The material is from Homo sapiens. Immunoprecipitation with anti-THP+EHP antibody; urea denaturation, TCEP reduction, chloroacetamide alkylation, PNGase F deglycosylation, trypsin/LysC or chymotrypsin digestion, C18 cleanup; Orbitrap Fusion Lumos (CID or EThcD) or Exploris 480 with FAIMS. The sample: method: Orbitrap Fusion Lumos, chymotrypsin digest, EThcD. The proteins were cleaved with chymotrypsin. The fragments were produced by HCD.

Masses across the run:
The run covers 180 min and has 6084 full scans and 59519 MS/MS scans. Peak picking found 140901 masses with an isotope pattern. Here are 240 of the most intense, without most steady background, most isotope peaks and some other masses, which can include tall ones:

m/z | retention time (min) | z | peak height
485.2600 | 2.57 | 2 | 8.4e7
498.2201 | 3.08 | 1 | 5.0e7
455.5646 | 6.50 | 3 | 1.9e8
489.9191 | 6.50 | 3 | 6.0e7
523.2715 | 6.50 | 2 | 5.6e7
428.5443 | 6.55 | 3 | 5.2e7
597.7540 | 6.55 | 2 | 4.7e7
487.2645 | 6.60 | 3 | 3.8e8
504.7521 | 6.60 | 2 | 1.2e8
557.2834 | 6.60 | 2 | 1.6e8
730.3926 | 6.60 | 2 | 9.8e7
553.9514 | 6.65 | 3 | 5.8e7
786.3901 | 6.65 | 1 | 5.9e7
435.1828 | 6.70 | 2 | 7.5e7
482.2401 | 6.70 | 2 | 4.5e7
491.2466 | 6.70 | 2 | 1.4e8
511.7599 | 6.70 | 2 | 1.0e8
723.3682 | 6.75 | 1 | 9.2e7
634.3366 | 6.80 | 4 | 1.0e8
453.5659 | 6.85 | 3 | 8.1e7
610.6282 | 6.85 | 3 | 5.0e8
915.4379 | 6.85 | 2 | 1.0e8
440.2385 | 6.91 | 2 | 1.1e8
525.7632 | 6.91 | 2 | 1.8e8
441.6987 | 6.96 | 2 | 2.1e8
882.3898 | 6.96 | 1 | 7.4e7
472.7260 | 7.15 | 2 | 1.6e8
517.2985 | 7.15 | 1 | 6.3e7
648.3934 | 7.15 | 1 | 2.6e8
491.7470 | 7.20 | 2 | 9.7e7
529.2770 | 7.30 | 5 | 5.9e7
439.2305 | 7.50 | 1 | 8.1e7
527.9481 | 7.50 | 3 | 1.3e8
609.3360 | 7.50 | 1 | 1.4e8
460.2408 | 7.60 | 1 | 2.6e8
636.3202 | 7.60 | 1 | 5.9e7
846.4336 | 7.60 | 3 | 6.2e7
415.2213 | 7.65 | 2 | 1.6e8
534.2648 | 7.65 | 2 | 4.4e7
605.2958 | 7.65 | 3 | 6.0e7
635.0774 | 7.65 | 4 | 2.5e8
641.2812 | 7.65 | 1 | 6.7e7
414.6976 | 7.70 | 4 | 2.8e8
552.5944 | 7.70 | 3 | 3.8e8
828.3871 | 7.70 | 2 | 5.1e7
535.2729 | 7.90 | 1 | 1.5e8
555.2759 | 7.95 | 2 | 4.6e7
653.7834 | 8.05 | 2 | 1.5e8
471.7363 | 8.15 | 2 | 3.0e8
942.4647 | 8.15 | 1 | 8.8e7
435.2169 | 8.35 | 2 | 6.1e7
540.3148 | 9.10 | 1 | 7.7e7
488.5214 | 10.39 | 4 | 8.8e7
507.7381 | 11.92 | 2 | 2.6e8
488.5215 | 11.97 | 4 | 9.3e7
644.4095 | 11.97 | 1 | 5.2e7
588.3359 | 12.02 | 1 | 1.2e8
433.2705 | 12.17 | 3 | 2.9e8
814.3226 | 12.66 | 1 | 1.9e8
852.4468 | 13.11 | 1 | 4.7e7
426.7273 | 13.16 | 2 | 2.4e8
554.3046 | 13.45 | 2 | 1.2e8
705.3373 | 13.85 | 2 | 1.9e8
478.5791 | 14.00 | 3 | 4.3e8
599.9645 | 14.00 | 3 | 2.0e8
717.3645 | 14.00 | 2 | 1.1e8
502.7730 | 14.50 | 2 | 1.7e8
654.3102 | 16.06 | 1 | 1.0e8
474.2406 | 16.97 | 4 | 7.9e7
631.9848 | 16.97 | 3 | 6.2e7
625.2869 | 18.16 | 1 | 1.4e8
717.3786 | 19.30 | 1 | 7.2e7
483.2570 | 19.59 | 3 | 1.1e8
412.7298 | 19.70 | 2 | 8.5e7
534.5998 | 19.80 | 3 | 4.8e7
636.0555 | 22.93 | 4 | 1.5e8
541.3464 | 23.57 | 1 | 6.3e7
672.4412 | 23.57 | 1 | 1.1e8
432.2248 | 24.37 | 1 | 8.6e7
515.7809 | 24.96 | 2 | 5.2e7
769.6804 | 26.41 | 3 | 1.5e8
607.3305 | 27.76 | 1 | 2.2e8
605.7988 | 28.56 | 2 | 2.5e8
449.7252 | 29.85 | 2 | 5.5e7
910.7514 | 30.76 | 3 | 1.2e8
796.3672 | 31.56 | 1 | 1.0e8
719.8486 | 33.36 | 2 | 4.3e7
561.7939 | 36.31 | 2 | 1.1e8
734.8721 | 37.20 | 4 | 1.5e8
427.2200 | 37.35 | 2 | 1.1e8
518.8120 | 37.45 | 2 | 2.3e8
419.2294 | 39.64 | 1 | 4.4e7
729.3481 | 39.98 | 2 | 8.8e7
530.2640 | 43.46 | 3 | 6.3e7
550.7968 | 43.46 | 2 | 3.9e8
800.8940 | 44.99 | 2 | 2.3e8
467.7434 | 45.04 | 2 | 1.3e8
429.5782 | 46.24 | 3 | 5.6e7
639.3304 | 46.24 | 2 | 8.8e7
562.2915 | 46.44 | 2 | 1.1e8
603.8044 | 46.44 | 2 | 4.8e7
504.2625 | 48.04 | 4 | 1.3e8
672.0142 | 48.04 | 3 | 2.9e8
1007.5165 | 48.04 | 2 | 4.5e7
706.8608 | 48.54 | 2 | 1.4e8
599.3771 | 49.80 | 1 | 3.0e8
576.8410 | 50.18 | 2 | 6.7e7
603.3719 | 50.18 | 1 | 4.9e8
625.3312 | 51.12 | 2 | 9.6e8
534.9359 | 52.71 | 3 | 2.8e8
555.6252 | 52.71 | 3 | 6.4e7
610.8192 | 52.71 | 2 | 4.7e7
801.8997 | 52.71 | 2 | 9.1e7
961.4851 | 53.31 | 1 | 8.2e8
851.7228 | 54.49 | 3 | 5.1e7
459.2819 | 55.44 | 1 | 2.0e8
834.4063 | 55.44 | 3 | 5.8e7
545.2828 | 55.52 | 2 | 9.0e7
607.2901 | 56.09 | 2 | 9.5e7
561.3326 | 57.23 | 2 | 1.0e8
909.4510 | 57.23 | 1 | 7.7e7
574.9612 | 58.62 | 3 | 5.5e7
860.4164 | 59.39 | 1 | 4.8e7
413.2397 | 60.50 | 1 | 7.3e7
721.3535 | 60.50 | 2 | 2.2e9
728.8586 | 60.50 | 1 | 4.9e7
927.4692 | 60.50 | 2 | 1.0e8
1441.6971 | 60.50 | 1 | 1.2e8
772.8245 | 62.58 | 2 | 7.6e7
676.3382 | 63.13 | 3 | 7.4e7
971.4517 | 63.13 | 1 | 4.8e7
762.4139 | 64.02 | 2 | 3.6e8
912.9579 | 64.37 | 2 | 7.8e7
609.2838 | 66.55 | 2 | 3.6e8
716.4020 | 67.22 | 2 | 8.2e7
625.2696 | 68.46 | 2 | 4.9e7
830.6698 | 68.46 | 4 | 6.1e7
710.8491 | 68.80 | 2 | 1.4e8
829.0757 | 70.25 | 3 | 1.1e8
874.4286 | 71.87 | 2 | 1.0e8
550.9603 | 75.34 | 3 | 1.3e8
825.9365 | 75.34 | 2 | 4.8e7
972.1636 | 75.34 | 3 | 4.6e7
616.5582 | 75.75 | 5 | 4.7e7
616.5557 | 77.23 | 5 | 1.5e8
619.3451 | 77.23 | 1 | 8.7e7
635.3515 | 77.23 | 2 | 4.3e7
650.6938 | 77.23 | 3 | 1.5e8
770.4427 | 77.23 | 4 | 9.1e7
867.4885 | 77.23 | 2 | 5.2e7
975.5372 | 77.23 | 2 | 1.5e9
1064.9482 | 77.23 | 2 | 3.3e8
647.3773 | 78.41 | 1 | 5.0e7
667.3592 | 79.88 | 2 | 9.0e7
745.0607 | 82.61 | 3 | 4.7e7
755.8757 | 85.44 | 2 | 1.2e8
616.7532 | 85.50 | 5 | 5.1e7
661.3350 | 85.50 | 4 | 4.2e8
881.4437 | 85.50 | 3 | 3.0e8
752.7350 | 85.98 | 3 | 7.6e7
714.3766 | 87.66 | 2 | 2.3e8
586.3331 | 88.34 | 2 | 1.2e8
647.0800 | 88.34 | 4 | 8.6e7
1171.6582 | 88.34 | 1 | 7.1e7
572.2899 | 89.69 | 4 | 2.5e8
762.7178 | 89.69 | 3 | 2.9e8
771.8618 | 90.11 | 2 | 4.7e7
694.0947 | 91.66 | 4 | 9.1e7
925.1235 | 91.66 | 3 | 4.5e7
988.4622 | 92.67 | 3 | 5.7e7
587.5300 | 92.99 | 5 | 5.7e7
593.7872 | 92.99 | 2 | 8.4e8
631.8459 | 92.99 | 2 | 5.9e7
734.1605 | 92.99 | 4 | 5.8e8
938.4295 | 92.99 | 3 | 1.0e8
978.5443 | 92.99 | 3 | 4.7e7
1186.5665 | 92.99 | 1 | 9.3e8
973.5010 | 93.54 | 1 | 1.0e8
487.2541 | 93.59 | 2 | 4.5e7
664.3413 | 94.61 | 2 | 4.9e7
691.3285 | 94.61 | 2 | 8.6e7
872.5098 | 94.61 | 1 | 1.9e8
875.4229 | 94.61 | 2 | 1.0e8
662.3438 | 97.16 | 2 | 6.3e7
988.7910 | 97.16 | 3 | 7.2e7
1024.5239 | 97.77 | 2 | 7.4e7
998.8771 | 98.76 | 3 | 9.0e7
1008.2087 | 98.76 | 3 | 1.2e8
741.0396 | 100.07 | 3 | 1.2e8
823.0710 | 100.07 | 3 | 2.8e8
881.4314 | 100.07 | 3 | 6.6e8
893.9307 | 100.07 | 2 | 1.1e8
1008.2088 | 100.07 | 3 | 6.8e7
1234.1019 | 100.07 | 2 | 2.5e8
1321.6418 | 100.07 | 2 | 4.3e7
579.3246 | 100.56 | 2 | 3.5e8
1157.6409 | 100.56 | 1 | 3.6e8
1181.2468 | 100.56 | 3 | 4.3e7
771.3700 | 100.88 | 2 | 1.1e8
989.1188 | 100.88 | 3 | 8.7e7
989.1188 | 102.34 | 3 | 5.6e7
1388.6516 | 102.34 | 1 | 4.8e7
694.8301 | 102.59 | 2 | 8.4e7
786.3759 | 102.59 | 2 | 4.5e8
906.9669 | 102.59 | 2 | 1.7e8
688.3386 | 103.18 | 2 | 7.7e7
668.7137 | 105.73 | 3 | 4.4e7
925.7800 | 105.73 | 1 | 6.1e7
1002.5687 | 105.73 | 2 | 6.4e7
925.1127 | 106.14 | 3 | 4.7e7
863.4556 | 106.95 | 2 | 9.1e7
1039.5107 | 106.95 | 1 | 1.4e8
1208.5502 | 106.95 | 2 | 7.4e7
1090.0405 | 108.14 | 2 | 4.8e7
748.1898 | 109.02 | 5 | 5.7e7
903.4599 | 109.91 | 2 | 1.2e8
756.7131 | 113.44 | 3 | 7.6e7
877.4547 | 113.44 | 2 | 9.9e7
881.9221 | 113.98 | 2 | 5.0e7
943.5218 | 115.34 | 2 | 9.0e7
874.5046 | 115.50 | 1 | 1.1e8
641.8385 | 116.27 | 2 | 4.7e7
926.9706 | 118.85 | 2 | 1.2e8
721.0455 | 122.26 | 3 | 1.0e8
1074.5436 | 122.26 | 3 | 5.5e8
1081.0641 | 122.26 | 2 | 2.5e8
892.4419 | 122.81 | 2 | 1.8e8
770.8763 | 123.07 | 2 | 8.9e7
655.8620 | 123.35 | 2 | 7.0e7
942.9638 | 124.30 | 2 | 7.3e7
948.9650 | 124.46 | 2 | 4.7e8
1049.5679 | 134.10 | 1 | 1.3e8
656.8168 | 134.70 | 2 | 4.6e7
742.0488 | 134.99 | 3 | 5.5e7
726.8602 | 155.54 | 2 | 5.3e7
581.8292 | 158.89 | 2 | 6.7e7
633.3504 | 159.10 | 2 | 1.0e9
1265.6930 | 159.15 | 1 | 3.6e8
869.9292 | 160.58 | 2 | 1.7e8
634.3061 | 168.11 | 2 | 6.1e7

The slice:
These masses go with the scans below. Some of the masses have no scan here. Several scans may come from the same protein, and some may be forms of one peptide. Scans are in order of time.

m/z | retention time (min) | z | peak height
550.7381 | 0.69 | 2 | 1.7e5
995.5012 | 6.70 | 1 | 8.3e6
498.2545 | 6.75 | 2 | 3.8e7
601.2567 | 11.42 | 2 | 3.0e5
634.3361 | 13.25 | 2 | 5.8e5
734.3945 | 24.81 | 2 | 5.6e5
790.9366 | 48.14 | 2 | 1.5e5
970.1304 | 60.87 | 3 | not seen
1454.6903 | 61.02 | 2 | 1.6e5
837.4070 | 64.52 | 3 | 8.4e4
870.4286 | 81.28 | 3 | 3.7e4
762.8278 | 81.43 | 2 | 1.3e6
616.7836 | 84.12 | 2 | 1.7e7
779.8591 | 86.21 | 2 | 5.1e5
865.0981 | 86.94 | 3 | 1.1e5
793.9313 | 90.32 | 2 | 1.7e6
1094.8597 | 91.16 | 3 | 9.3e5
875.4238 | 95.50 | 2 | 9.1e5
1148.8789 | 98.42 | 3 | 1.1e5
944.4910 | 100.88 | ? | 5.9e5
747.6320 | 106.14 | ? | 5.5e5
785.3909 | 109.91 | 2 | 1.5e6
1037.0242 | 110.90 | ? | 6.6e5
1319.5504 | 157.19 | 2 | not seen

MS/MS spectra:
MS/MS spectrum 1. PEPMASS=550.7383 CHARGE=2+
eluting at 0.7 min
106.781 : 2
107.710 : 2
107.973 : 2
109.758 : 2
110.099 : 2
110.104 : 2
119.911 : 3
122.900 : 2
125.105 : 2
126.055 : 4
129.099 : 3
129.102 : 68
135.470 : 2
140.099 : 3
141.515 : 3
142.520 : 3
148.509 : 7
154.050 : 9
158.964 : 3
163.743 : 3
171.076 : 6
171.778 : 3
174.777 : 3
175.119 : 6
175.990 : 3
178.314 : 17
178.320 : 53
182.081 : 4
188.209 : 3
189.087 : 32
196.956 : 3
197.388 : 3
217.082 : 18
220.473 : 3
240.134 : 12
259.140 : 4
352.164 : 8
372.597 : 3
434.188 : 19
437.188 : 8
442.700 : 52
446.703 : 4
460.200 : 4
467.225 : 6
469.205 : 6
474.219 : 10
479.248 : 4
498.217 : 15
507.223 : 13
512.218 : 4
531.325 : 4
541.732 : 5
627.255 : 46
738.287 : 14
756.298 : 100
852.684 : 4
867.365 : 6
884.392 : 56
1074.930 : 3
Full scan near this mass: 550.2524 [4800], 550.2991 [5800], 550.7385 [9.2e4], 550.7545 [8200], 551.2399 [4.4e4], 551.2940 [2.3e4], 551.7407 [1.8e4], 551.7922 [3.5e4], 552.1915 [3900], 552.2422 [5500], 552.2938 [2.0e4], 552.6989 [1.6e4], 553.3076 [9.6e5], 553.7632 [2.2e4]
Identified fragments:
- y1, 182.08
- y3, 467.23
- y4, 627.26
- y5, 756.30
- y6, 884.39
- y6^2+, 442.70
- y7^2+, 507.22
- b2, 217.08
- b4, 474.22
- b7^2+, 460.20
- y5-H2O, 738.29
- y6-NH3, 867.37
- y6-NH3^2+, 434.19
- y7-H2O^2+, 498.22
- a2, 189.09
- prec-H2O^2+, 541.73
Proposed peptide: SEKEC(cam)REY (secure, 99%)
Protein: Protein AMBP (AMBP, P02760)

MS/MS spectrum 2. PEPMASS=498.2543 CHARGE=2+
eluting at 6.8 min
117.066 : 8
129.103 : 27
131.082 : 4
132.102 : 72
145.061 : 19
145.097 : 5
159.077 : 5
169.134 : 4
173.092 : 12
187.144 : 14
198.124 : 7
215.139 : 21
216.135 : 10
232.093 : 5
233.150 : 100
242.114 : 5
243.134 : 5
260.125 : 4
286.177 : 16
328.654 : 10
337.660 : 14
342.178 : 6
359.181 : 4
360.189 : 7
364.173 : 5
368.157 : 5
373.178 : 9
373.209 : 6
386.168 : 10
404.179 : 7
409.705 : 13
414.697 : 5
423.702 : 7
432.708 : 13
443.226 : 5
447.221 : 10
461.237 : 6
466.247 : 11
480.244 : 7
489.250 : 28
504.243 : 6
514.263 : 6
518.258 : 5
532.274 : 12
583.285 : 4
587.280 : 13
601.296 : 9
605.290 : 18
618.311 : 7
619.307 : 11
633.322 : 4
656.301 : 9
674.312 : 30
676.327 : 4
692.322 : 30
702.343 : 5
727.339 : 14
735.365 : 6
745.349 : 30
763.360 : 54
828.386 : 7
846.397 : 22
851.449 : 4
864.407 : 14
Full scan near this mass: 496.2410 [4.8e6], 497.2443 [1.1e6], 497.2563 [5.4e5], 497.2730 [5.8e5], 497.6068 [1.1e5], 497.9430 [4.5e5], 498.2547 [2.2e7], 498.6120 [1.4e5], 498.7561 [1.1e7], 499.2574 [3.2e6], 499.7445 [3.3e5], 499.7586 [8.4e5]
Identified fragments:
- y1, 132.10
- y2, 233.15
- y9, 851.45
- b2, 145.06
- b3, 232.09
- b4, 360.19
- b5, 447.22
- b6, 504.24
- b7, 605.29
- b8, 692.32
- b9, 763.36
- b10, 864.41
- b10^2+, 432.71
- y2-H2O, 215.14
- y3-H2O, 286.18
- y4-H2O, 373.21
- y7-H2O, 618.31
- b4-H2O, 342.18
- b7-H2O, 587.28
- b8-H2O, 674.31
- b8-H2O^2+, 337.66
- b9-H2O, 745.35
- b9-H2O^2+, 373.18
- b10-H2O, 846.40
- b10-H2O^2+, 423.70
- a2, 117.07
- a9, 735.37
- prec-H2O^2+, 489.25
- int GT-CO, 131.08
- int AT-CO, 145.10
- int GT, 159.08
- int AT, 173.09
- int SK-H2O, 198.12
- int SK, 216.14
- int TSA-H2O, 242.11
- int TSA, 260.13
Proposed peptide: SGSKSGTSATL (secure, 99%)
Protein: Immunoglobulin lambda variable 1-51 (IGLV1-51, P01701)

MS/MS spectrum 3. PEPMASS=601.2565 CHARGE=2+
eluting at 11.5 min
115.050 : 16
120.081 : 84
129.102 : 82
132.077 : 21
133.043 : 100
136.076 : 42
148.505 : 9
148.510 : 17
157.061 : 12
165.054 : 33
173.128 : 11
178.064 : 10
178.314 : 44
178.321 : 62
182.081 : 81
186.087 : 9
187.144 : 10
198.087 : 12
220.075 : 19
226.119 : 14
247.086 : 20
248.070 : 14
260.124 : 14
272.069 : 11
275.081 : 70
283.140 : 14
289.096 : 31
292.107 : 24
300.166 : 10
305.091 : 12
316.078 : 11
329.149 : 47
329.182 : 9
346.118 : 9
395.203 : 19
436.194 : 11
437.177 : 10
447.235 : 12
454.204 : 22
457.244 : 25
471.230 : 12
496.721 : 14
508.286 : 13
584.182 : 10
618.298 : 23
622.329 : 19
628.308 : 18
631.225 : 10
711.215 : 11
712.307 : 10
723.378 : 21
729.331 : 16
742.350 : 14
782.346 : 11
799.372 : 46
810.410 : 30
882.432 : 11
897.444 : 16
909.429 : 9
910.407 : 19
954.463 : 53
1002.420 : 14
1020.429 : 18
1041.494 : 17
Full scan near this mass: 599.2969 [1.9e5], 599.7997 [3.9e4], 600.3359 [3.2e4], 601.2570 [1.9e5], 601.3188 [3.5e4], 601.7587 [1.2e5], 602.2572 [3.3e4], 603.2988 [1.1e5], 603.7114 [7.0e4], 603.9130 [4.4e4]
Identified fragments:
- y1, 182.08
- y2, 329.15
- y3, 457.24
- y5, 628.31
- y6, 742.35
- y7, 799.37
- b2, 115.05
- b3, 275.08
- b7, 631.23
- b10, 1020.43
- y7-NH3, 782.35
- y8-NH3, 910.41
- b10-H2O, 1002.42
- a3, 247.09
- int GNK, 300.17
- int GC(cam)Q, 346.12
- int GNKF, 447.24
- imm. F, 120.08
- imm. C(cam), 133.04
- imm. Y, 136.08
Proposed peptide: GGC(cam)QGNGNKFY (secure, 99%)
Protein: Protein AMBP (AMBP, P02760)

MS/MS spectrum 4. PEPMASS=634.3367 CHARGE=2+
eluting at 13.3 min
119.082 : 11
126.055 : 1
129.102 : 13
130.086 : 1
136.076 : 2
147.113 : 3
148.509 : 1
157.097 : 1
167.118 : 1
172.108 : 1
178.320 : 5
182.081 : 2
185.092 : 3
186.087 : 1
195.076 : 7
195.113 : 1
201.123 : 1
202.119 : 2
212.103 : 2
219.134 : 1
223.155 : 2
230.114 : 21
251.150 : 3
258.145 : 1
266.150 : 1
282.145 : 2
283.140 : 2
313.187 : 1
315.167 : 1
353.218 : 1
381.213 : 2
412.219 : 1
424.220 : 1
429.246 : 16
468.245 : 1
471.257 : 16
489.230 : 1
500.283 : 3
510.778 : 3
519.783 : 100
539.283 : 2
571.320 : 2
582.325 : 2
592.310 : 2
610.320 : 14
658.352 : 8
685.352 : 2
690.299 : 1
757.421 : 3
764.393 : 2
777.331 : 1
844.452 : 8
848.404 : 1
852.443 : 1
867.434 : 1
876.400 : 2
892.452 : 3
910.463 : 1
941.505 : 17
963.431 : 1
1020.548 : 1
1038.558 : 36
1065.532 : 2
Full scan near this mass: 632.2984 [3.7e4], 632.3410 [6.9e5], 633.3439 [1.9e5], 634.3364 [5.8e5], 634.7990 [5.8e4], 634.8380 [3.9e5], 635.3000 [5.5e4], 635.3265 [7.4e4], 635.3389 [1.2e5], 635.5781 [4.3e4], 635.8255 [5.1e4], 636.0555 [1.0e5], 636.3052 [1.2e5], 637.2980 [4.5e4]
Identified fragments:
- y1, 147.11
- y4, 429.25
- y5, 500.28
- y6, 571.32
- y7, 658.35
- y8, 757.42
- y9, 844.45
- y10, 941.51
- y10^2+, 471.26
- y11, 1038.56
- y11^2+, 519.78
- b2, 230.11
- b4, 424.22
- b6, 610.32
- y1-H2O, 129.10
- y1-NH3, 130.09
- y2-NH3, 258.15
- y3-NH3, 315.17
- y4-NH3, 412.22
- y11-H2O, 1020.55
- y11-H2O^2+, 510.78
- b2-H2O, 212.10
- b6-H2O, 592.31
- a2, 202.12
- a6, 582.33
- int PS-CO, 157.10
- int PP-CO, 167.12
- int PS, 185.09
- int GQ, 186.09
- int PP, 195.11
- int PPS, 282.15
- int PGQ, 283.14
- int PPSV, 381.21
- int PPSVS, 468.25
- int PPSVSA, 539.28
Proposed peptide: TQPPSVSAAPGQK (secure, 99%)
Protein: Immunoglobulin lambda variable 1-51 (IGLV1-51, P01701)

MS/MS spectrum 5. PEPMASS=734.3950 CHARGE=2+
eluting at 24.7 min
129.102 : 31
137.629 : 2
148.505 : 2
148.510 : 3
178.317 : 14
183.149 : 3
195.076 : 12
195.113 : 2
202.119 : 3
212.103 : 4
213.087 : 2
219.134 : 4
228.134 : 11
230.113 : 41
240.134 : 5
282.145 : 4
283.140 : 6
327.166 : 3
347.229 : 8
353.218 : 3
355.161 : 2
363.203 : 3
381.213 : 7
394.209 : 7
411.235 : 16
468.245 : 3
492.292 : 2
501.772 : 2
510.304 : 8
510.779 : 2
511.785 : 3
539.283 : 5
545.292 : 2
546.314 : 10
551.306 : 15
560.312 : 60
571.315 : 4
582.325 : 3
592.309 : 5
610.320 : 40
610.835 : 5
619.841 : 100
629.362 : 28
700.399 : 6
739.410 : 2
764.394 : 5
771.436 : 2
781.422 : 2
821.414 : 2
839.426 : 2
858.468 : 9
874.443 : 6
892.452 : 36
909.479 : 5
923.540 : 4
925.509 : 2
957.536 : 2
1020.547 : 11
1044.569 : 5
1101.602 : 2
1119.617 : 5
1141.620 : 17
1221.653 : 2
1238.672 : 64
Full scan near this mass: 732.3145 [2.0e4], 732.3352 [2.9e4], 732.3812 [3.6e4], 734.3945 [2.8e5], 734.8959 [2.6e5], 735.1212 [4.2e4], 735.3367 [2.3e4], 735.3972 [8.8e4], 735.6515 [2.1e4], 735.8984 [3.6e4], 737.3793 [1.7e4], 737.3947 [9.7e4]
Compared with scan 4, this peptide measures about 200.12 Da heavier. The peaks in common include that scan's b2 and b6. Shifted by that mass: scan 4's y1 to 347.23 (y3 here), y4 to 629.36 (y6 here), y5 to 700.40 (y7 here), y6 to 771.44 (y8 here), y7 to 858.47 (y9 here).
Identified fragments:
- y2, 219.13
- y3, 347.23
- y6, 629.36
- y7, 700.40
- y8, 771.44
- y9, 858.47
- y10, 957.54
- y11, 1044.57
- y12, 1141.62
- y12^2+, 571.32
- y13, 1238.67
- y13^2+, 619.84
- b2, 230.11
- b3, 327.17
- b6, 610.32
- b9, 839.43
- y13-NH3, 1221.65
- y13-H2O^2+, 610.84
- b2-H2O, 212.10
- b2-NH3, 213.09
- b6-H2O, 592.31
- b9-H2O, 821.41
- a2, 202.12
- a6, 582.33
- int PP, 195.11
- int AAP, 240.13
- int PPS, 282.15
- int PGQ, 283.14
- int PPSV, 381.21
- int PGQK, 411.24
- int PPSVS, 468.25
- int PGQKV, 510.30
- int PPSVSA, 539.28
Proposed peptide: TQPPSVSAAPGQKVT (secure, 99%)
Protein: Immunoglobulin lambda variable 1-51 (IGLV1-51, P01701)

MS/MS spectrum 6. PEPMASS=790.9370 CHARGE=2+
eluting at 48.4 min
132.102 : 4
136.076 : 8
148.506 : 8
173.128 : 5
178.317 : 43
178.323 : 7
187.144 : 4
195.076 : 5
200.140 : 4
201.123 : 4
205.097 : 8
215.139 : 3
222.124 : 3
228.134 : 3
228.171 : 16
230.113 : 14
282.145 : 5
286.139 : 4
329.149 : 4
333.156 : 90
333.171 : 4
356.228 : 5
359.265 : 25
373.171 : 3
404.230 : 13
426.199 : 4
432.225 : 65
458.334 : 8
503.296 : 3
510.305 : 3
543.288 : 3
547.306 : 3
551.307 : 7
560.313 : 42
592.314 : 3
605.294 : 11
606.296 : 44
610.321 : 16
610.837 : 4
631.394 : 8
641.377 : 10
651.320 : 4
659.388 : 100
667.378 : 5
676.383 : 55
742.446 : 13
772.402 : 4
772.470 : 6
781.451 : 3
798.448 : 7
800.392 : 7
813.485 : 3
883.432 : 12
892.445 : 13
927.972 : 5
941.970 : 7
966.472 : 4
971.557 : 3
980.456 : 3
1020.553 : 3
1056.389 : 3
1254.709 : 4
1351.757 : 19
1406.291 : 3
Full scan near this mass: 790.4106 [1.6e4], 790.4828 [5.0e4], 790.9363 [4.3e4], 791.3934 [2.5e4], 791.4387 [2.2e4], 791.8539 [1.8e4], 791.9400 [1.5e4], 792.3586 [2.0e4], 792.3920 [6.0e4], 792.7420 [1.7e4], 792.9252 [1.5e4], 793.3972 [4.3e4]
Against scan 5, this peptide measures about 113.08 Da heavier. Recurring here: that scan's b2 and b6. Shifted by that mass: that scan's y6 to 742.45 (y7 here), y7 to 813.49 (y8 here), y9 to 971.56 (y10 here), y12 to 1254.71 (y13 here), y13 to 1351.76 (y14 here).
Identified fragments:
- y1, 132.10
- y7, 742.45
- y8, 813.49
- y10, 971.56
- y13, 1254.71
- y14, 1351.76
- y14^2+, 676.38
- b2, 230.11
- b6, 610.32
- y2-H2O, 215.14
- y14-H2O^2+, 667.38
- b6-H2O, 592.31
Proposed peptide: TQPPSVSAAPGQKVTI (probable, 90%)
Protein: Immunoglobulin lambda variable 1-51 (IGLV1-51, P01701)

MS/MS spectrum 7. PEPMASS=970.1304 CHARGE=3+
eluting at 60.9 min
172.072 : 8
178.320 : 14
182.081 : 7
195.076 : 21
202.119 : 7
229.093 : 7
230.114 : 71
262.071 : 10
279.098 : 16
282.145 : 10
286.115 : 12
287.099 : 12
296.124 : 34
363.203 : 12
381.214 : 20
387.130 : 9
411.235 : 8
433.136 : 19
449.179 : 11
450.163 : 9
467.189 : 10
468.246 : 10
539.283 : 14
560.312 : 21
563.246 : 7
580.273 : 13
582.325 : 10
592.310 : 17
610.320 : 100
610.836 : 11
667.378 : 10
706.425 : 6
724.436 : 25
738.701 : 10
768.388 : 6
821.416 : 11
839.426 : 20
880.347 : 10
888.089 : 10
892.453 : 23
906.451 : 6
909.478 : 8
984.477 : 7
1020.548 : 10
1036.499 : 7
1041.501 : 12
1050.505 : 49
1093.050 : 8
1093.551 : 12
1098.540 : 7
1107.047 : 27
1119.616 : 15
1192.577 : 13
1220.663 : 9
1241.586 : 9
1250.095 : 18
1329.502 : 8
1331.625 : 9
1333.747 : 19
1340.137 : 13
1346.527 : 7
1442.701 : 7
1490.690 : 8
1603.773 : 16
Against scan 6, the neutral mass is about 1327.51 Da heavier. The peaks in common include that scan's b2 and b6. Shifted by that mass, divided by the ion's charge: that scan's y14^2+ to 1340.14 (y27^2+ here).
Identified fragments:
- y1, 182.08
- y2, 296.12
- y4, 467.19
- y5, 580.27
- y13, 1346.53
- y27^2+, 1340.14
- b2, 230.11
- b6, 610.32
- b8, 768.39
- b9, 839.43
- y2-NH3, 279.10
- y4-H2O, 449.18
- y4-NH3, 450.16
- y5-NH3, 563.25
- y13-NH3, 1329.50
- y27-NH3^2+, 1331.63
- b6-H2O, 592.31
- b9-H2O, 821.42
- a2, 202.12
- a6, 582.33
- int GN, 172.07
- int NN, 229.09
- int PPS, 282.15
- int GNN, 286.12
- int PPSV, 381.21
- int PGQK, 411.24
- int PPSVS, 468.25
- int PPSVSA, 539.28
Proposed peptide: TQPPSVSAAPGQKVTISC(cam)SGSSSNIGNNY (probable, 90%)
Protein: Immunoglobulin lambda variable 1-51 (IGLV1-51, P01701)

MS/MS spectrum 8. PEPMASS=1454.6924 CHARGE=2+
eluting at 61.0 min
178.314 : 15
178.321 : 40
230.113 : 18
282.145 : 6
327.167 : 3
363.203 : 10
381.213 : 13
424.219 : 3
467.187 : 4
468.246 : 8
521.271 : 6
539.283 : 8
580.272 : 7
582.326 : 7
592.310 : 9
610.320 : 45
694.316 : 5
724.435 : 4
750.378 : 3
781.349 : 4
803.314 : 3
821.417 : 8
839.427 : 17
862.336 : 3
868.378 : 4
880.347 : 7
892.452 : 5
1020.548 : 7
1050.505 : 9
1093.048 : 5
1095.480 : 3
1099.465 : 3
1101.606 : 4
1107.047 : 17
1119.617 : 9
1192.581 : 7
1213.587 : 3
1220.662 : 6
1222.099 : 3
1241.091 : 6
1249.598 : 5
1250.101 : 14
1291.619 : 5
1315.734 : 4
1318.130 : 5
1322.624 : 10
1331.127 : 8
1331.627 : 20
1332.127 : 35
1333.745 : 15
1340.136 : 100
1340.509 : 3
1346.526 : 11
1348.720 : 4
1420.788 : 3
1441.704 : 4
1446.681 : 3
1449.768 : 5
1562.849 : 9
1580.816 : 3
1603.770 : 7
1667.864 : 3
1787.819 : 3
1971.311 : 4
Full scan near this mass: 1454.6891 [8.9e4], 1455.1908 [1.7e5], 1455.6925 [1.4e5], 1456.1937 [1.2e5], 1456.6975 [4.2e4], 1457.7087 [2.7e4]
The same neutral mass as scan 7, at another charge and at about the same time. The peaks in common include that scan's b2, b6, b9, y4, y5, y13 and y27^2+.
Identified fragments:
- y4, 467.19
- y5, 580.27
- y6, 694.32
- y7, 781.35
- y8, 868.38
- y11, 1099.47
- y13, 1346.53
- y17, 1787.82
- y26^2+, 1291.62
- y27^2+, 1340.14
- b2, 230.11
- b3, 327.17
- b4, 424.22
- b6, 610.32
- b9, 839.43
- b14, 1348.72
- b15, 1449.77
- b16, 1562.85
- b26^2+, 1250.10
- y27-H2O^2+, 1331.13
- y27-NH3^2+, 1331.63
- b6-H2O, 592.31
- b8-H2O, 750.38
- b9-H2O, 821.42
- a6, 582.33
- int PPS, 282.15
- int PPSV, 381.21
- int PPSVS, 468.25
- int PPSVSA, 539.28
- y27-NH3^2+ isotope, 1332.13
Proposed peptide: TQPPSVSAAPGQKVTISC(cam)SGSSSNIGNNY (secure, 99%)
Protein: Immunoglobulin lambda variable 1-51 (IGLV1-51, P01701)

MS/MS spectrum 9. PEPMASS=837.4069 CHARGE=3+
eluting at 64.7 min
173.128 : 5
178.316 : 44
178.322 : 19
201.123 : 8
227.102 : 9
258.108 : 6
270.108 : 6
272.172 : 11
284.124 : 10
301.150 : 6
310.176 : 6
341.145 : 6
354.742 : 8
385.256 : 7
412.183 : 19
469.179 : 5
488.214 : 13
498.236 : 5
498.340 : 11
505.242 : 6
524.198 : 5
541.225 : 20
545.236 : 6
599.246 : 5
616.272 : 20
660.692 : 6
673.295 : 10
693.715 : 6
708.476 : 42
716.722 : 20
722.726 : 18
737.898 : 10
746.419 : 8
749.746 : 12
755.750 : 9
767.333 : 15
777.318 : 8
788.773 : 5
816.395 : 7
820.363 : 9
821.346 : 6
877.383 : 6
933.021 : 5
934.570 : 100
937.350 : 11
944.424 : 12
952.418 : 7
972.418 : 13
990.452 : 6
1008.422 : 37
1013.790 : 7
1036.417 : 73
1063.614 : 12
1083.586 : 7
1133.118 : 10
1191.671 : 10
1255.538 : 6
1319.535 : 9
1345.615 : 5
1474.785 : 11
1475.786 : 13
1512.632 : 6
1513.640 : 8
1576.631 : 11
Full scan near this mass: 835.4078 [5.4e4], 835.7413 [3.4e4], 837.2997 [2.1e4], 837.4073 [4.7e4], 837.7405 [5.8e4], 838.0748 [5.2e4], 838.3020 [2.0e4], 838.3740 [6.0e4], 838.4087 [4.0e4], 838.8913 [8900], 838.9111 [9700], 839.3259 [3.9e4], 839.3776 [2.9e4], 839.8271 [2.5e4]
Identified fragments:
- y2, 272.17
- y3, 385.26
- y4, 498.34
- y6, 708.48
- y6^2+, 354.74
- y8, 934.57
- y9, 1063.61
- y10, 1191.67
- y13, 1474.79
- y13^2+, 737.90
- b7, 777.32
- b8, 937.35
- b8^2+, 469.18
- b9, 1036.42
- b12, 1319.54
- b14, 1576.63
- b9-CH4SO, 972.42
- b12-CH4SO, 1255.54
- b14-CH4SO, 1512.63
- a9, 1008.42
- int EP, 227.10
- int EQ, 258.11
- int PGE, 284.12
- int PGEQ, 412.18
- int PGEQE, 541.23
- y13 isotope, 1475.79
- b14-CH4SO isotope, 1513.64
Proposed peptide: TM(ox)ADRGEC(cam)VPGEQEPEPILIPR (probable, 90%)
Protein: Protein AMBP (AMBP, P02760)

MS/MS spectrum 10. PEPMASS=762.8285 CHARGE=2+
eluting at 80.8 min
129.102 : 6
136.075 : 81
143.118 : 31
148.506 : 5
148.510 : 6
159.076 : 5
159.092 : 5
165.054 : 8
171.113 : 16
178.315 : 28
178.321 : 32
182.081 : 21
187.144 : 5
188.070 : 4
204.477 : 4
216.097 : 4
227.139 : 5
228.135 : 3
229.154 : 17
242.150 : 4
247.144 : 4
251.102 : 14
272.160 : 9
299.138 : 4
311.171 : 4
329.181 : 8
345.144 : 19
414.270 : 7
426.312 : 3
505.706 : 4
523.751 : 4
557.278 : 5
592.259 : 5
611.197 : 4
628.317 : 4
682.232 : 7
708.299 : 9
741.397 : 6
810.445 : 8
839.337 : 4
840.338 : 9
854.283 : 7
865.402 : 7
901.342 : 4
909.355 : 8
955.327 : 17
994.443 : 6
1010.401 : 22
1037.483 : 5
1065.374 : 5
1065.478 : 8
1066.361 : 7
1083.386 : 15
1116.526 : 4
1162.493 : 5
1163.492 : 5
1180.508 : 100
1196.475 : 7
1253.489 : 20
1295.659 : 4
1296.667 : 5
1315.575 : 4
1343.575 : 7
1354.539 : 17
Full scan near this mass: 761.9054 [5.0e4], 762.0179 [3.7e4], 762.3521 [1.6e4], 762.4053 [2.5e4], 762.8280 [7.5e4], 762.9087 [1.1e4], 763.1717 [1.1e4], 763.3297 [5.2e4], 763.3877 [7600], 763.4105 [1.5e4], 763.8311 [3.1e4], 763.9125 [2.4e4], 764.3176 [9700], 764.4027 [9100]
Identified fragments:
- y1, 182.08
- y2, 345.14
- y5, 682.23
- y7, 854.28
- y8, 955.33
- y9, 1083.39
- y10, 1196.48
- y11, 1253.49
- y12, 1354.54
- b2, 171.11
- b3, 272.16
- b4, 329.18
- b10, 994.44
- b11, 1065.48
- b12, 1180.51
- b13, 1343.58
- y9-H2O, 1065.37
- y9-NH3, 1066.36
- b4-H2O, 311.17
- b12-H2O, 1162.49
- a2, 143.12
- a11, 1037.48
- a13, 1315.58
- int TG, 159.08
- int LQ, 242.15
- imm. Y, 136.08
- b12-H2O isotope, 1163.49
Proposed peptide: GITGLQTGDEADYY, carrying a sodium ion in place of a proton (+21.982 Da) at an undetermined site (probable, 90%)
Protein: Immunoglobulin lambda variable 1-51 (IGLV1-51, P01701)

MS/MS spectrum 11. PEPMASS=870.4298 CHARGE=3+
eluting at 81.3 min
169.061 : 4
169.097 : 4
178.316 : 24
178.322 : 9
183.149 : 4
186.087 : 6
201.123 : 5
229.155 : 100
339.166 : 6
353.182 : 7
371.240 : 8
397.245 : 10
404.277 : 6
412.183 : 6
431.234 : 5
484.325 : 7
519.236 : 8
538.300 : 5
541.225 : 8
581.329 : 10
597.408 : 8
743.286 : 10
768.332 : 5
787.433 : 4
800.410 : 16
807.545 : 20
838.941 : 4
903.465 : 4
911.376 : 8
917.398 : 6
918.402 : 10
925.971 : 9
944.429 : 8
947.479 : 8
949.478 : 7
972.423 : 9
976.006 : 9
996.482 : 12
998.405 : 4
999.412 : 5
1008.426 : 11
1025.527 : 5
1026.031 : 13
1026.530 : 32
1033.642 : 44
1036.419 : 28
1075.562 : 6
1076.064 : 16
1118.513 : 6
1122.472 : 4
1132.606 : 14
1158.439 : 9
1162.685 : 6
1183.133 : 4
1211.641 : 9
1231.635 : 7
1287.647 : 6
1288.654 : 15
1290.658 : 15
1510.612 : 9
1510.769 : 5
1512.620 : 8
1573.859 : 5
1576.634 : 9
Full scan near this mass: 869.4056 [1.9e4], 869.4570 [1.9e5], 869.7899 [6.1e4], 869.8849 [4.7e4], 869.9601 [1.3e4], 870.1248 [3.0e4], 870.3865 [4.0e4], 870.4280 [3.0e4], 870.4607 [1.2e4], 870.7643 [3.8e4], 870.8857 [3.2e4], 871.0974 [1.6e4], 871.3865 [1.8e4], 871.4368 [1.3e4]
Against scan 9, this peptide measures about 99.07 Da heavier. Recurring here: that scan's b9 and b14. Shifted by that mass, divided by the ion's charge: scan 9's y2 to 371.24 (y3 here), y3 to 484.33 (y4 here), y4 to 597.41 (y5 here), y6 to 807.55 (y7 here), y6^2+ to 404.28 (y7^2+ here).
Identified fragments:
- y3, 371.24
- y4, 484.33
- y5, 597.41
- y7, 807.55
- y7^2+, 404.28
- y9, 1033.64
- y10, 1162.69
- y14, 1573.86
- y14^2+, 787.43
- b9, 1036.42
- b14, 1576.63
- b9-CH4SO, 972.42
- a9, 1008.43
- int PGEQ, 412.18
- int PGEQE, 541.23
Proposed peptide: TM(ox)ADRGEC(cam)VPGEQEPEPILIPRV (probable, 90%)
Protein: Protein AMBP (AMBP, P02760)

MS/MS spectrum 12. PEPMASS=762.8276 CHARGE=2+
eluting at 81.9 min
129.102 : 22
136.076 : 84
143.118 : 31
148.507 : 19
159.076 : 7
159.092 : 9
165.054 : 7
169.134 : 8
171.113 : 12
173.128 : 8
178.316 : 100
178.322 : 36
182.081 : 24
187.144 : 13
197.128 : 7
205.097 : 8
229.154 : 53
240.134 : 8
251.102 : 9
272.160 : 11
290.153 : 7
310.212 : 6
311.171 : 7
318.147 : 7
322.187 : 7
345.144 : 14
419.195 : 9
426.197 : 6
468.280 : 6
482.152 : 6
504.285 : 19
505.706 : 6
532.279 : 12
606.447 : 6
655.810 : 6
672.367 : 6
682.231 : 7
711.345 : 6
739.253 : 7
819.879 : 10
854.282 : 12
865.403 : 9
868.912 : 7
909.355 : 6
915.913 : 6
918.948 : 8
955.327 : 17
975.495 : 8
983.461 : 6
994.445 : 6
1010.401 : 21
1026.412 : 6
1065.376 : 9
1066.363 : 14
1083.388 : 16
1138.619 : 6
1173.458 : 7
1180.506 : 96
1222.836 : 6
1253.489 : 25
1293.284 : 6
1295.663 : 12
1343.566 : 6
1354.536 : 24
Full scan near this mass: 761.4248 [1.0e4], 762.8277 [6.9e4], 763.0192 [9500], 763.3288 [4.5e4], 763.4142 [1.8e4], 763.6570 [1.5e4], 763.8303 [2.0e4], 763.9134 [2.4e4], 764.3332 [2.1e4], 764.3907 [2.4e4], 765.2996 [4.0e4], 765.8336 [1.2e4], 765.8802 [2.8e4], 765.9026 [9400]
Same precursor as scan 10. A modification may sit on another residue here, which would move the fragments between the two sites. Recurring here: that scan's y1, y2, y5, y7, y8, y9, y11 and y12.
Identified fragments:
- y1, 182.08
- y2, 345.14
- y3, 482.15
- y5, 682.23
- y7, 854.28
- y8, 955.33
- y9, 1083.39
- y11, 1253.49
- y12, 1354.54
- b2, 171.11
- b3, 272.16
- b12, 1180.51
- b13, 1343.57
- y9-H2O, 1065.38
- y9-NH3, 1066.36
- b4-H2O, 311.17
- a2, 143.12
- int TG, 159.08
- imm. Y, 136.08
Proposed peptide: GITGLQTGDEADYY + a sodium ion in place of a proton (+21.982 Da) (site open) (probable, 90%)
Protein: Immunoglobulin lambda variable 1-51 (IGLV1-51, P01701)

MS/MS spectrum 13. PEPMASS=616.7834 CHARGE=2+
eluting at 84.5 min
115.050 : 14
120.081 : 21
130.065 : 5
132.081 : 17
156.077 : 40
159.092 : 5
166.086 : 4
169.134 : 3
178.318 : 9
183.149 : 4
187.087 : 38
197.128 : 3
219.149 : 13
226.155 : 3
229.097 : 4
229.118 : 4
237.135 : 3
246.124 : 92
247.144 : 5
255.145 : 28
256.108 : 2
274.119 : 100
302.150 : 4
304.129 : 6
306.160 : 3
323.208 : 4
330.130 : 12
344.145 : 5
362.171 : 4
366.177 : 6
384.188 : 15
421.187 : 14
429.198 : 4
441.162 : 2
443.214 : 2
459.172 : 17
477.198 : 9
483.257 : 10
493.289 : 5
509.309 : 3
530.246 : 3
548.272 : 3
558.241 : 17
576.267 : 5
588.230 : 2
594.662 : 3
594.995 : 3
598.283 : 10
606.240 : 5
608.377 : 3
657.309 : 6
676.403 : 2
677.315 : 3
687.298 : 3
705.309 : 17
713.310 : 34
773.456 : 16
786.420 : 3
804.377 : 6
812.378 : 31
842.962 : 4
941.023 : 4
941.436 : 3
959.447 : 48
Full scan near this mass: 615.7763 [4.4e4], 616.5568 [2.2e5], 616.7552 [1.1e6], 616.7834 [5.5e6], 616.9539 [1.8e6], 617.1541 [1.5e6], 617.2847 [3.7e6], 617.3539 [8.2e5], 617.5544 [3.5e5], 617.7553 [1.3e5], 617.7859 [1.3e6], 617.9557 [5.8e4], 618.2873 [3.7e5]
Identified fragments:
- y1, 156.08
- y2, 255.15
- y3, 384.19
- y4, 483.26
- y5, 598.28
- y6, 713.31
- y7, 812.38
- y8, 959.45
- b2, 274.12
- b3, 421.19
- y2-H2O, 237.14
- y3-H2O, 366.18
- y8-H2O, 941.44
- b2-H2O, 256.11
- a2, 246.12
- int FV-CO, 219.15
- int VE, 229.12
- int FV, 247.14
- int VDD, 330.13
- int DVE, 344.15
- int FVD, 362.17
- int VDDV, 429.20
- int DVEV, 443.21
- int DDVE, 459.17
- int FVDD, 477.20
- imm. F, 120.08
- imm. W, 159.09
Proposed peptide: SWFVDDVEVH (secure, 99%)

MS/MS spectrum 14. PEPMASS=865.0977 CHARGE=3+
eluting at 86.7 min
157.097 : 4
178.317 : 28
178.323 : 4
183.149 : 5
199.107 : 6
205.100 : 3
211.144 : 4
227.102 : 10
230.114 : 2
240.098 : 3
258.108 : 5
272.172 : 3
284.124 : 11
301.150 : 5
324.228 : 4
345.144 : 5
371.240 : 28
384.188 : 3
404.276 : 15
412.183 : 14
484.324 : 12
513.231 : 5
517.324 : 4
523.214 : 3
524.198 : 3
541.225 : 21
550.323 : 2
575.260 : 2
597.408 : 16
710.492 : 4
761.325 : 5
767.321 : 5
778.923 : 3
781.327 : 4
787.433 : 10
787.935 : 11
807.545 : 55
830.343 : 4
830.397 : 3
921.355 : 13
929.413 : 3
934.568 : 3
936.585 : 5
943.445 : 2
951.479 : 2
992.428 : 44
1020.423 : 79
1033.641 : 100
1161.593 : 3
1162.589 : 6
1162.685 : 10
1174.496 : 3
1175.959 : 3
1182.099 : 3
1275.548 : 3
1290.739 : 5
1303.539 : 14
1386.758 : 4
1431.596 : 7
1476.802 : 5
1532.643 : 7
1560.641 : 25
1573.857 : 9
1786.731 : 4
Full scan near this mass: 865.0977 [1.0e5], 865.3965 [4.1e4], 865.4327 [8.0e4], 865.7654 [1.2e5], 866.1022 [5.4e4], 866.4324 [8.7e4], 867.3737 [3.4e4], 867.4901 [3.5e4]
Compared with scan 11, this peptide measures about 16.00 Da lighter. The peaks in common include that scan's y4, y5, y7, y7^2+, y9, y10, y14 and y14^2+. Shifted by that mass: that scan's b9 to 1020.42, b14 to 1560.64.
Identified fragments:
- y3, 371.24
- y4, 484.32
- y5, 597.41
- y6, 710.49
- y7, 807.55
- y7^2+, 404.28
- y8, 936.59
- y9, 1033.64
- y9^2+, 517.32
- y10, 1162.69
- y11, 1290.74
- y13, 1476.80
- y14, 1573.86
- y14^2+, 787.43
- b5, 575.26
- b7, 761.33
- b8, 921.36
- b9, 1020.42
- b11, 1174.50
- b12, 1303.54
- b13, 1431.60
- b14, 1560.64
- b16, 1786.73
- y14-NH3^2+, 778.92
- a2, 205.10
- a9, 992.43
- a12, 1275.55
- a14, 1532.64
- int PI-CO, 183.15
- int EP-CO, 199.11
- int PI, 211.14
- int EP, 227.10
- int EQ-CO, 230.11
- int EQ-H2O, 240.10
- int EQ, 258.11
- int PGE, 284.12
- int PIL, 324.23
- int PGEQ, 412.18
- int PGEQE, 541.23
- int PEPIL, 550.32
- y14^2+ isotope, 787.94
Proposed peptide: TMADRGEC(cam)VPGEQEPEPILIPRV (secure, 99%)
Protein: Protein AMBP (AMBP, P02760)

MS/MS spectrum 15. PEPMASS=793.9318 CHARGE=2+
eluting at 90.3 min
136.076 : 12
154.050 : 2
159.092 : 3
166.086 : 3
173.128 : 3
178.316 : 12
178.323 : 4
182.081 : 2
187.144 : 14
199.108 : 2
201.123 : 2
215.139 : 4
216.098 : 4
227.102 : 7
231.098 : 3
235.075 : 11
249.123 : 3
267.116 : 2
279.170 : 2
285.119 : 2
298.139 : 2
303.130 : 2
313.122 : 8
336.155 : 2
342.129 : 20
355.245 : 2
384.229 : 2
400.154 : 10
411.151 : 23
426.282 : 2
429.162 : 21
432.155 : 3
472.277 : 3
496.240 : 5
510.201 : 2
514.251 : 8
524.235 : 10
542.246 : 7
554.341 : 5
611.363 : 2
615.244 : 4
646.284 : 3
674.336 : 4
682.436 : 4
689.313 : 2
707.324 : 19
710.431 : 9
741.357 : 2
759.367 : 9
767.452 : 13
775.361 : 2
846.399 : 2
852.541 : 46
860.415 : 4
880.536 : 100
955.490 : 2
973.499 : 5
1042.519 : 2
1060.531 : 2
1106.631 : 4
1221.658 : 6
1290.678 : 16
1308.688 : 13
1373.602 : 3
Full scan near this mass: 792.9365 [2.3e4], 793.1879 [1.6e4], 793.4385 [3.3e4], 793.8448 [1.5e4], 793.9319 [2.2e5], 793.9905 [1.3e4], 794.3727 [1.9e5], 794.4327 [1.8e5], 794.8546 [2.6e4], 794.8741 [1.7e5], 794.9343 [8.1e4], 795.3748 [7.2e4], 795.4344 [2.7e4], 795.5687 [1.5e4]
Identified fragments:
- y1, 166.09
- y2, 279.17
- y6, 707.32
- b3, 355.25
- b4, 426.28
- b5, 554.34
- b6, 611.36
- b7, 710.43
- b8, 767.45
- b8^2+, 384.23
- b9, 880.54
- b11, 1106.63
- b12, 1221.66
- b13, 1308.69
- y6-H2O, 689.31
- b13-H2O, 1290.68
- a7, 682.44
- a9, 852.54
- int PED, 342.13
- int PEDS, 429.16
- int PEDSI, 542.25
Proposed peptide: RVVAQGVGIPEDSIF (secure, 99%)
Protein: Protein AMBP (AMBP, P02760)

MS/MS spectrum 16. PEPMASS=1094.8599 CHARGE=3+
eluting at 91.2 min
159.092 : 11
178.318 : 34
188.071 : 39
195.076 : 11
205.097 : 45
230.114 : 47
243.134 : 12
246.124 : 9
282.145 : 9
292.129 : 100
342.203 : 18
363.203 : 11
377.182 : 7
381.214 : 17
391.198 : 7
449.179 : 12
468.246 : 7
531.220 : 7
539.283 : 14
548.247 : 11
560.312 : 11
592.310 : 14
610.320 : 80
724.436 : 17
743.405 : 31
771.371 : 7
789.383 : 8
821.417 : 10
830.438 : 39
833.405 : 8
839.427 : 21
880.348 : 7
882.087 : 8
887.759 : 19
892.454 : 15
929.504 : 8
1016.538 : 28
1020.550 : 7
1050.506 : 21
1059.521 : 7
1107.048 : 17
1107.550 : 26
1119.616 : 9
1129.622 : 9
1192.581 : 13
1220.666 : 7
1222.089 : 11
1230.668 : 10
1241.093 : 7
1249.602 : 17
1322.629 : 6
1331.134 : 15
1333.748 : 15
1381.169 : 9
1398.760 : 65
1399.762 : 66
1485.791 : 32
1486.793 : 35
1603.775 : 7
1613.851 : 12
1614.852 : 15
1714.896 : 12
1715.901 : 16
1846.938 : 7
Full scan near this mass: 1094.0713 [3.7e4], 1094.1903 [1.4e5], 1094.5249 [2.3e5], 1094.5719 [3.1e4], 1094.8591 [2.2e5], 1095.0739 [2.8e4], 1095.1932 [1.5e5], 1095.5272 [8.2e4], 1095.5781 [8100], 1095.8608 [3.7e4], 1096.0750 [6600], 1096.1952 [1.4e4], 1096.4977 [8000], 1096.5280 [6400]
Identified fragments:
- y1, 205.10
- y2, 292.13
- y3, 391.20
- b2, 230.11
- b6, 610.32
- b9, 839.43
- b6-H2O, 592.31
- b9-H2O, 821.42
- int PPS, 282.15
- int NYV, 377.18
- int PPSV, 381.21
- int GNNY, 449.18
- int PPSVS, 468.25
- int PPSVSA, 539.28
- imm. W, 159.09
Proposed peptide: TQPPSVSAAPGQKVTISC(cam)SGSSSNIGNNYVSW with an M+2 precursor (uncertain, 60%); none of these (uncertain, 40%)
Protein: Immunoglobulin lambda variable 1-51 (IGLV1-51, P01701), if the peptide is right

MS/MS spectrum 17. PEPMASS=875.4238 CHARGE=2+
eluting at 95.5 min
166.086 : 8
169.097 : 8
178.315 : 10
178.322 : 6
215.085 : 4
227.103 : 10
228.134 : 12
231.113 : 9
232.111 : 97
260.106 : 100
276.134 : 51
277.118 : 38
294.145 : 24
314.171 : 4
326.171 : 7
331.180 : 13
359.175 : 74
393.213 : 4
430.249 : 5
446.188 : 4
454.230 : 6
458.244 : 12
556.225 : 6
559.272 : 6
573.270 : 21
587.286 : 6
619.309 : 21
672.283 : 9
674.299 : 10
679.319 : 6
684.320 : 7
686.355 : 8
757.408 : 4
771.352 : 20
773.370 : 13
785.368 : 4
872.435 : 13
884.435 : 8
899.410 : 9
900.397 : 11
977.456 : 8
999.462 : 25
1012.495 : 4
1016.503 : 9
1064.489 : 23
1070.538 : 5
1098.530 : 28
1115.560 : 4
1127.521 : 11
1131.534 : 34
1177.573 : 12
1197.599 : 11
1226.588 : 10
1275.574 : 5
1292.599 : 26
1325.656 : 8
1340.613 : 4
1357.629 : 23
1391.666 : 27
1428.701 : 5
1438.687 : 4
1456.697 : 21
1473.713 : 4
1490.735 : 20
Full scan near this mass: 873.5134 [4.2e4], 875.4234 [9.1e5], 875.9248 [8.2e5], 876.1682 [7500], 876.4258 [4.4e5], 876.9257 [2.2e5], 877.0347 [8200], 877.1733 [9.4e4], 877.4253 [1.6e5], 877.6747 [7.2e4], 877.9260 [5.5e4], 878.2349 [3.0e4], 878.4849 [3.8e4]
Identified fragments:
- y1, 166.09
- y2, 294.15
- y3, 393.21
- y5, 619.31
- y8, 977.46
- y9, 1064.49
- y10, 1177.57
- y11, 1292.60
- y12, 1391.67
- y13, 1490.74
- b2, 260.11
- b3, 359.18
- b4, 458.24
- b5, 573.27
- b6, 686.36
- b9, 1016.50
- b10, 1131.53
- b12, 1357.63
- b12^2+, 679.32
- b13, 1456.70
- y2-H2O, 276.13
- y2-NH3, 277.12
- y11-NH3, 1275.57
- y13-NH3, 1473.71
- b12-NH3, 1340.61
- b13-H2O, 1438.69
- a2, 232.11
- a3, 331.18
- a4, 430.25
- a13, 1428.70
- int PE, 227.10
- int VQ, 228.13
- int VVD, 314.17
- int PEV, 326.17
- int SKDD, 446.19
- int PEVQ, 454.23
Proposed peptide: C(cam)VVVDISKDDPEVQF (secure, 99%)

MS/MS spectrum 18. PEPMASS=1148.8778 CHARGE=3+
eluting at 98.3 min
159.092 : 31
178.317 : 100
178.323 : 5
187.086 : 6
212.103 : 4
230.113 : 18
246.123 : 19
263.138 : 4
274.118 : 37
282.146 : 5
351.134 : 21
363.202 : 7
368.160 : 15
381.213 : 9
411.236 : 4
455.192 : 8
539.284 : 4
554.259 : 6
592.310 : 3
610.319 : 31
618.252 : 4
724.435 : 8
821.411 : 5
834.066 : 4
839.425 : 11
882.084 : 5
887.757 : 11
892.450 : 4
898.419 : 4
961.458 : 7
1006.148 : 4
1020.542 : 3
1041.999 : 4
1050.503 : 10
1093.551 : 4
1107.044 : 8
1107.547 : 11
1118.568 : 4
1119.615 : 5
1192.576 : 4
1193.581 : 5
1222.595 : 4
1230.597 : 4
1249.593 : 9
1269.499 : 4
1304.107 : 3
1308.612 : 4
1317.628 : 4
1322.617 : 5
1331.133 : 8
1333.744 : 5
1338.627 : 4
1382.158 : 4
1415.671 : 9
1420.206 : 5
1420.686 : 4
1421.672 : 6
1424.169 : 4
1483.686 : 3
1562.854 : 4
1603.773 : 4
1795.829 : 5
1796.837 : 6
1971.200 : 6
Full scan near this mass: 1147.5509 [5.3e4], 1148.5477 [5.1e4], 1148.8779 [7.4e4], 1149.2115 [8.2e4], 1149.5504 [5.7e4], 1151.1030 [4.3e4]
Identified fragments:
- y2, 368.16
- y3, 455.19
- y4, 554.26
- y25^2+, 1338.63
- b2, 230.11
- b6, 610.32
- b9, 839.43
- b16, 1562.85
- b2-H2O, 212.10
- b6-H2O, 592.31
- b9-H2O, 821.41
- int PPS, 282.15
- int PPSV, 381.21
- int PGQK, 411.24
- int PPSVSA, 539.28
- imm. W, 159.09
Proposed peptide: TQPPSVSAAPGQKVTISC(cam)SGSSSNIGNNYVSWY with an M+1 precursor (probable, 85%); none of these (outside chance, 15%)
Protein: Immunoglobulin lambda variable 1-51 (IGLV1-51, P01701)

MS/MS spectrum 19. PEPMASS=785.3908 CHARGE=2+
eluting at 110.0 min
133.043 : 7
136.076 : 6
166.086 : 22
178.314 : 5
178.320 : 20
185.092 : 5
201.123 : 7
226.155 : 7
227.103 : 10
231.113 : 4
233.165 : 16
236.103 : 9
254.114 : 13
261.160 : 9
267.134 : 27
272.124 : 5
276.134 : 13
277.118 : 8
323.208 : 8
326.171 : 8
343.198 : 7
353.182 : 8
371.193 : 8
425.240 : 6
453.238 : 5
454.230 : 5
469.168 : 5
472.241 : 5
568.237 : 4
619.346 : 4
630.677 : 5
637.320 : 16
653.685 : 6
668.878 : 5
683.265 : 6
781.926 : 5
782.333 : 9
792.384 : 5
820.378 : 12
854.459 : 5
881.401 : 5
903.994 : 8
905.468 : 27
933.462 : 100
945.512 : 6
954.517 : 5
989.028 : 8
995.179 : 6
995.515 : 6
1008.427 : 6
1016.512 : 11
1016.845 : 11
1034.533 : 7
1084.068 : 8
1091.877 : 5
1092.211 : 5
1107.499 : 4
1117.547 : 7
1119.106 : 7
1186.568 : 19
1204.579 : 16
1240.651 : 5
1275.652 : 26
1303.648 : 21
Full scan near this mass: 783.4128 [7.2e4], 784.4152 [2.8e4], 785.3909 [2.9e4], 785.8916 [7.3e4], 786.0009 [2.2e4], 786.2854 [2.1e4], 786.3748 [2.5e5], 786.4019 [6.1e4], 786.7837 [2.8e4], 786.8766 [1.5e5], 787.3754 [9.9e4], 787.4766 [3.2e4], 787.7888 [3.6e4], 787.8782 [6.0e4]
Identified fragments:
- y1, 166.09
- y2, 267.13
- y4, 453.24
- y6, 637.32
- b7, 820.38
- b8, 933.46
- b10, 1117.55
- b11, 1204.58
- b12, 1303.65
- b11-H2O, 1186.57
- a7, 792.38
- a8, 905.47
- a12, 1275.65
- int PSS-H2O, 254.11
- int PSS, 272.12
- int PSSV, 371.19
- int PSSVT, 472.24
- imm. C(cam), 133.04
Proposed peptide: GC(cam)LARDFLPSSVTF (probable, 90%)

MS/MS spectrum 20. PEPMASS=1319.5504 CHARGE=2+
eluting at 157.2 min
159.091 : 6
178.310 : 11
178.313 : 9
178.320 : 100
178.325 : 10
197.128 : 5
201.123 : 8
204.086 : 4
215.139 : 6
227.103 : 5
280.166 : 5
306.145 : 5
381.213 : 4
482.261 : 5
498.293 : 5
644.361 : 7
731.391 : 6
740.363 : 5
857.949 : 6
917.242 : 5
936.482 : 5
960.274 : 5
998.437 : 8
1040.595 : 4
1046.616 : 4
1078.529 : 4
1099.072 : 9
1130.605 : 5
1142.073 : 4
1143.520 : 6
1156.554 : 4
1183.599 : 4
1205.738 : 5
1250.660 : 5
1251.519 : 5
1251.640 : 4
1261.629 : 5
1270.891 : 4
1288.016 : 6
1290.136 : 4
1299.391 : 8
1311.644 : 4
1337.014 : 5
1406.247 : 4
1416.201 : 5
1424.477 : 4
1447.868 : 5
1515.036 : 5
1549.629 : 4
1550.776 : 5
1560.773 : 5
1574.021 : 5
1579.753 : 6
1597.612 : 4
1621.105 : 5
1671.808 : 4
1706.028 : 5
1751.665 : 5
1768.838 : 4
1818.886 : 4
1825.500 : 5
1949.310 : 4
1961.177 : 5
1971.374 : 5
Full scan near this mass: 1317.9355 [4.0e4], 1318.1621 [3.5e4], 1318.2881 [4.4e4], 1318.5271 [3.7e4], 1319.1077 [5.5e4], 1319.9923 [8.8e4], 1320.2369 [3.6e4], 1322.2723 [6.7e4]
Identified fragments: nothing assigned
Proposed peptide: unknown

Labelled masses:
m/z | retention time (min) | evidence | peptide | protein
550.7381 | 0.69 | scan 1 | SEKEC(cam)REY | AMBP
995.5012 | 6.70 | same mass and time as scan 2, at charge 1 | SGSKSGTSATL | IGLV1-51
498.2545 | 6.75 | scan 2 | SGSKSGTSATL | IGLV1-51
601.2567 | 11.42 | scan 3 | GGC(cam)QGNGNKFY | AMBP
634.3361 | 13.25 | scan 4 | TQPPSVSAAPGQK | IGLV1-51
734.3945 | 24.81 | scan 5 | TQPPSVSAAPGQKVT | IGLV1-51
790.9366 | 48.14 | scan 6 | TQPPSVSAAPGQKVTI | IGLV1-51
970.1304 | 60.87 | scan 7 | TQPPSVSAAPGQKVTISC(cam)SGSSSNIGNNY | IGLV1-51
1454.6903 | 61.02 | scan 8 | TQPPSVSAAPGQKVTISC(cam)SGSSSNIGNNY | IGLV1-51
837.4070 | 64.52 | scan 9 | TM(ox)ADRGEC(cam)VPGEQEPEPILIPR | AMBP
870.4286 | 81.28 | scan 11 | TM(ox)ADRGEC(cam)VPGEQEPEPILIPRV | AMBP
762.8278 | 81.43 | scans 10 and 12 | GITGLQTGDEADYY with a sodium ion in place of a proton (+21.982 Da) (unlocalised) | IGLV1-51
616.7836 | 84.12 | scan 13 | SWFVDDVEVH | -
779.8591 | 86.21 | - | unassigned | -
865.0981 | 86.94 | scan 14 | TMADRGEC(cam)VPGEQEPEPILIPRV | AMBP
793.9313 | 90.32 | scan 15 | RVVAQGVGIPEDSIF | AMBP
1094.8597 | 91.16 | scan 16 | TQPPSVSAAPGQKVTISC(cam)SGSSSNIGNNYVSW with an M+2 precursor (uncertain) | IGLV1-51, if the peptide is right
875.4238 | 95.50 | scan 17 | C(cam)VVVDISKDDPEVQF | -
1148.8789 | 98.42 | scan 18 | TQPPSVSAAPGQKVTISC(cam)SGSSSNIGNNYVSWY with an M+1 precursor | IGLV1-51
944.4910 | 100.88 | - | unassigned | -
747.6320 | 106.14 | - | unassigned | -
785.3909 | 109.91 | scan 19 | GC(cam)LARDFLPSSVTF | -
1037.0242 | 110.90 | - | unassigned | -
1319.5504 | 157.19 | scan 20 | unassigned | -

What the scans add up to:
- Scans 1, 3, 9, 11, 14 and 15: 5 peptides of Protein AMBP (AMBP, P02760). These scans cover residues 166-203 and 318-336 of its 352 residues.
- Scans 2, 4, 5, 6, 7, 8, 10, 12 and 18: 7 peptides of Immunoglobulin lambda variable 1-51 (IGLV1-51, P01701). These scans cover residues 24-56 and 83-107 of its 117 residues. Scan 16 may belong here too.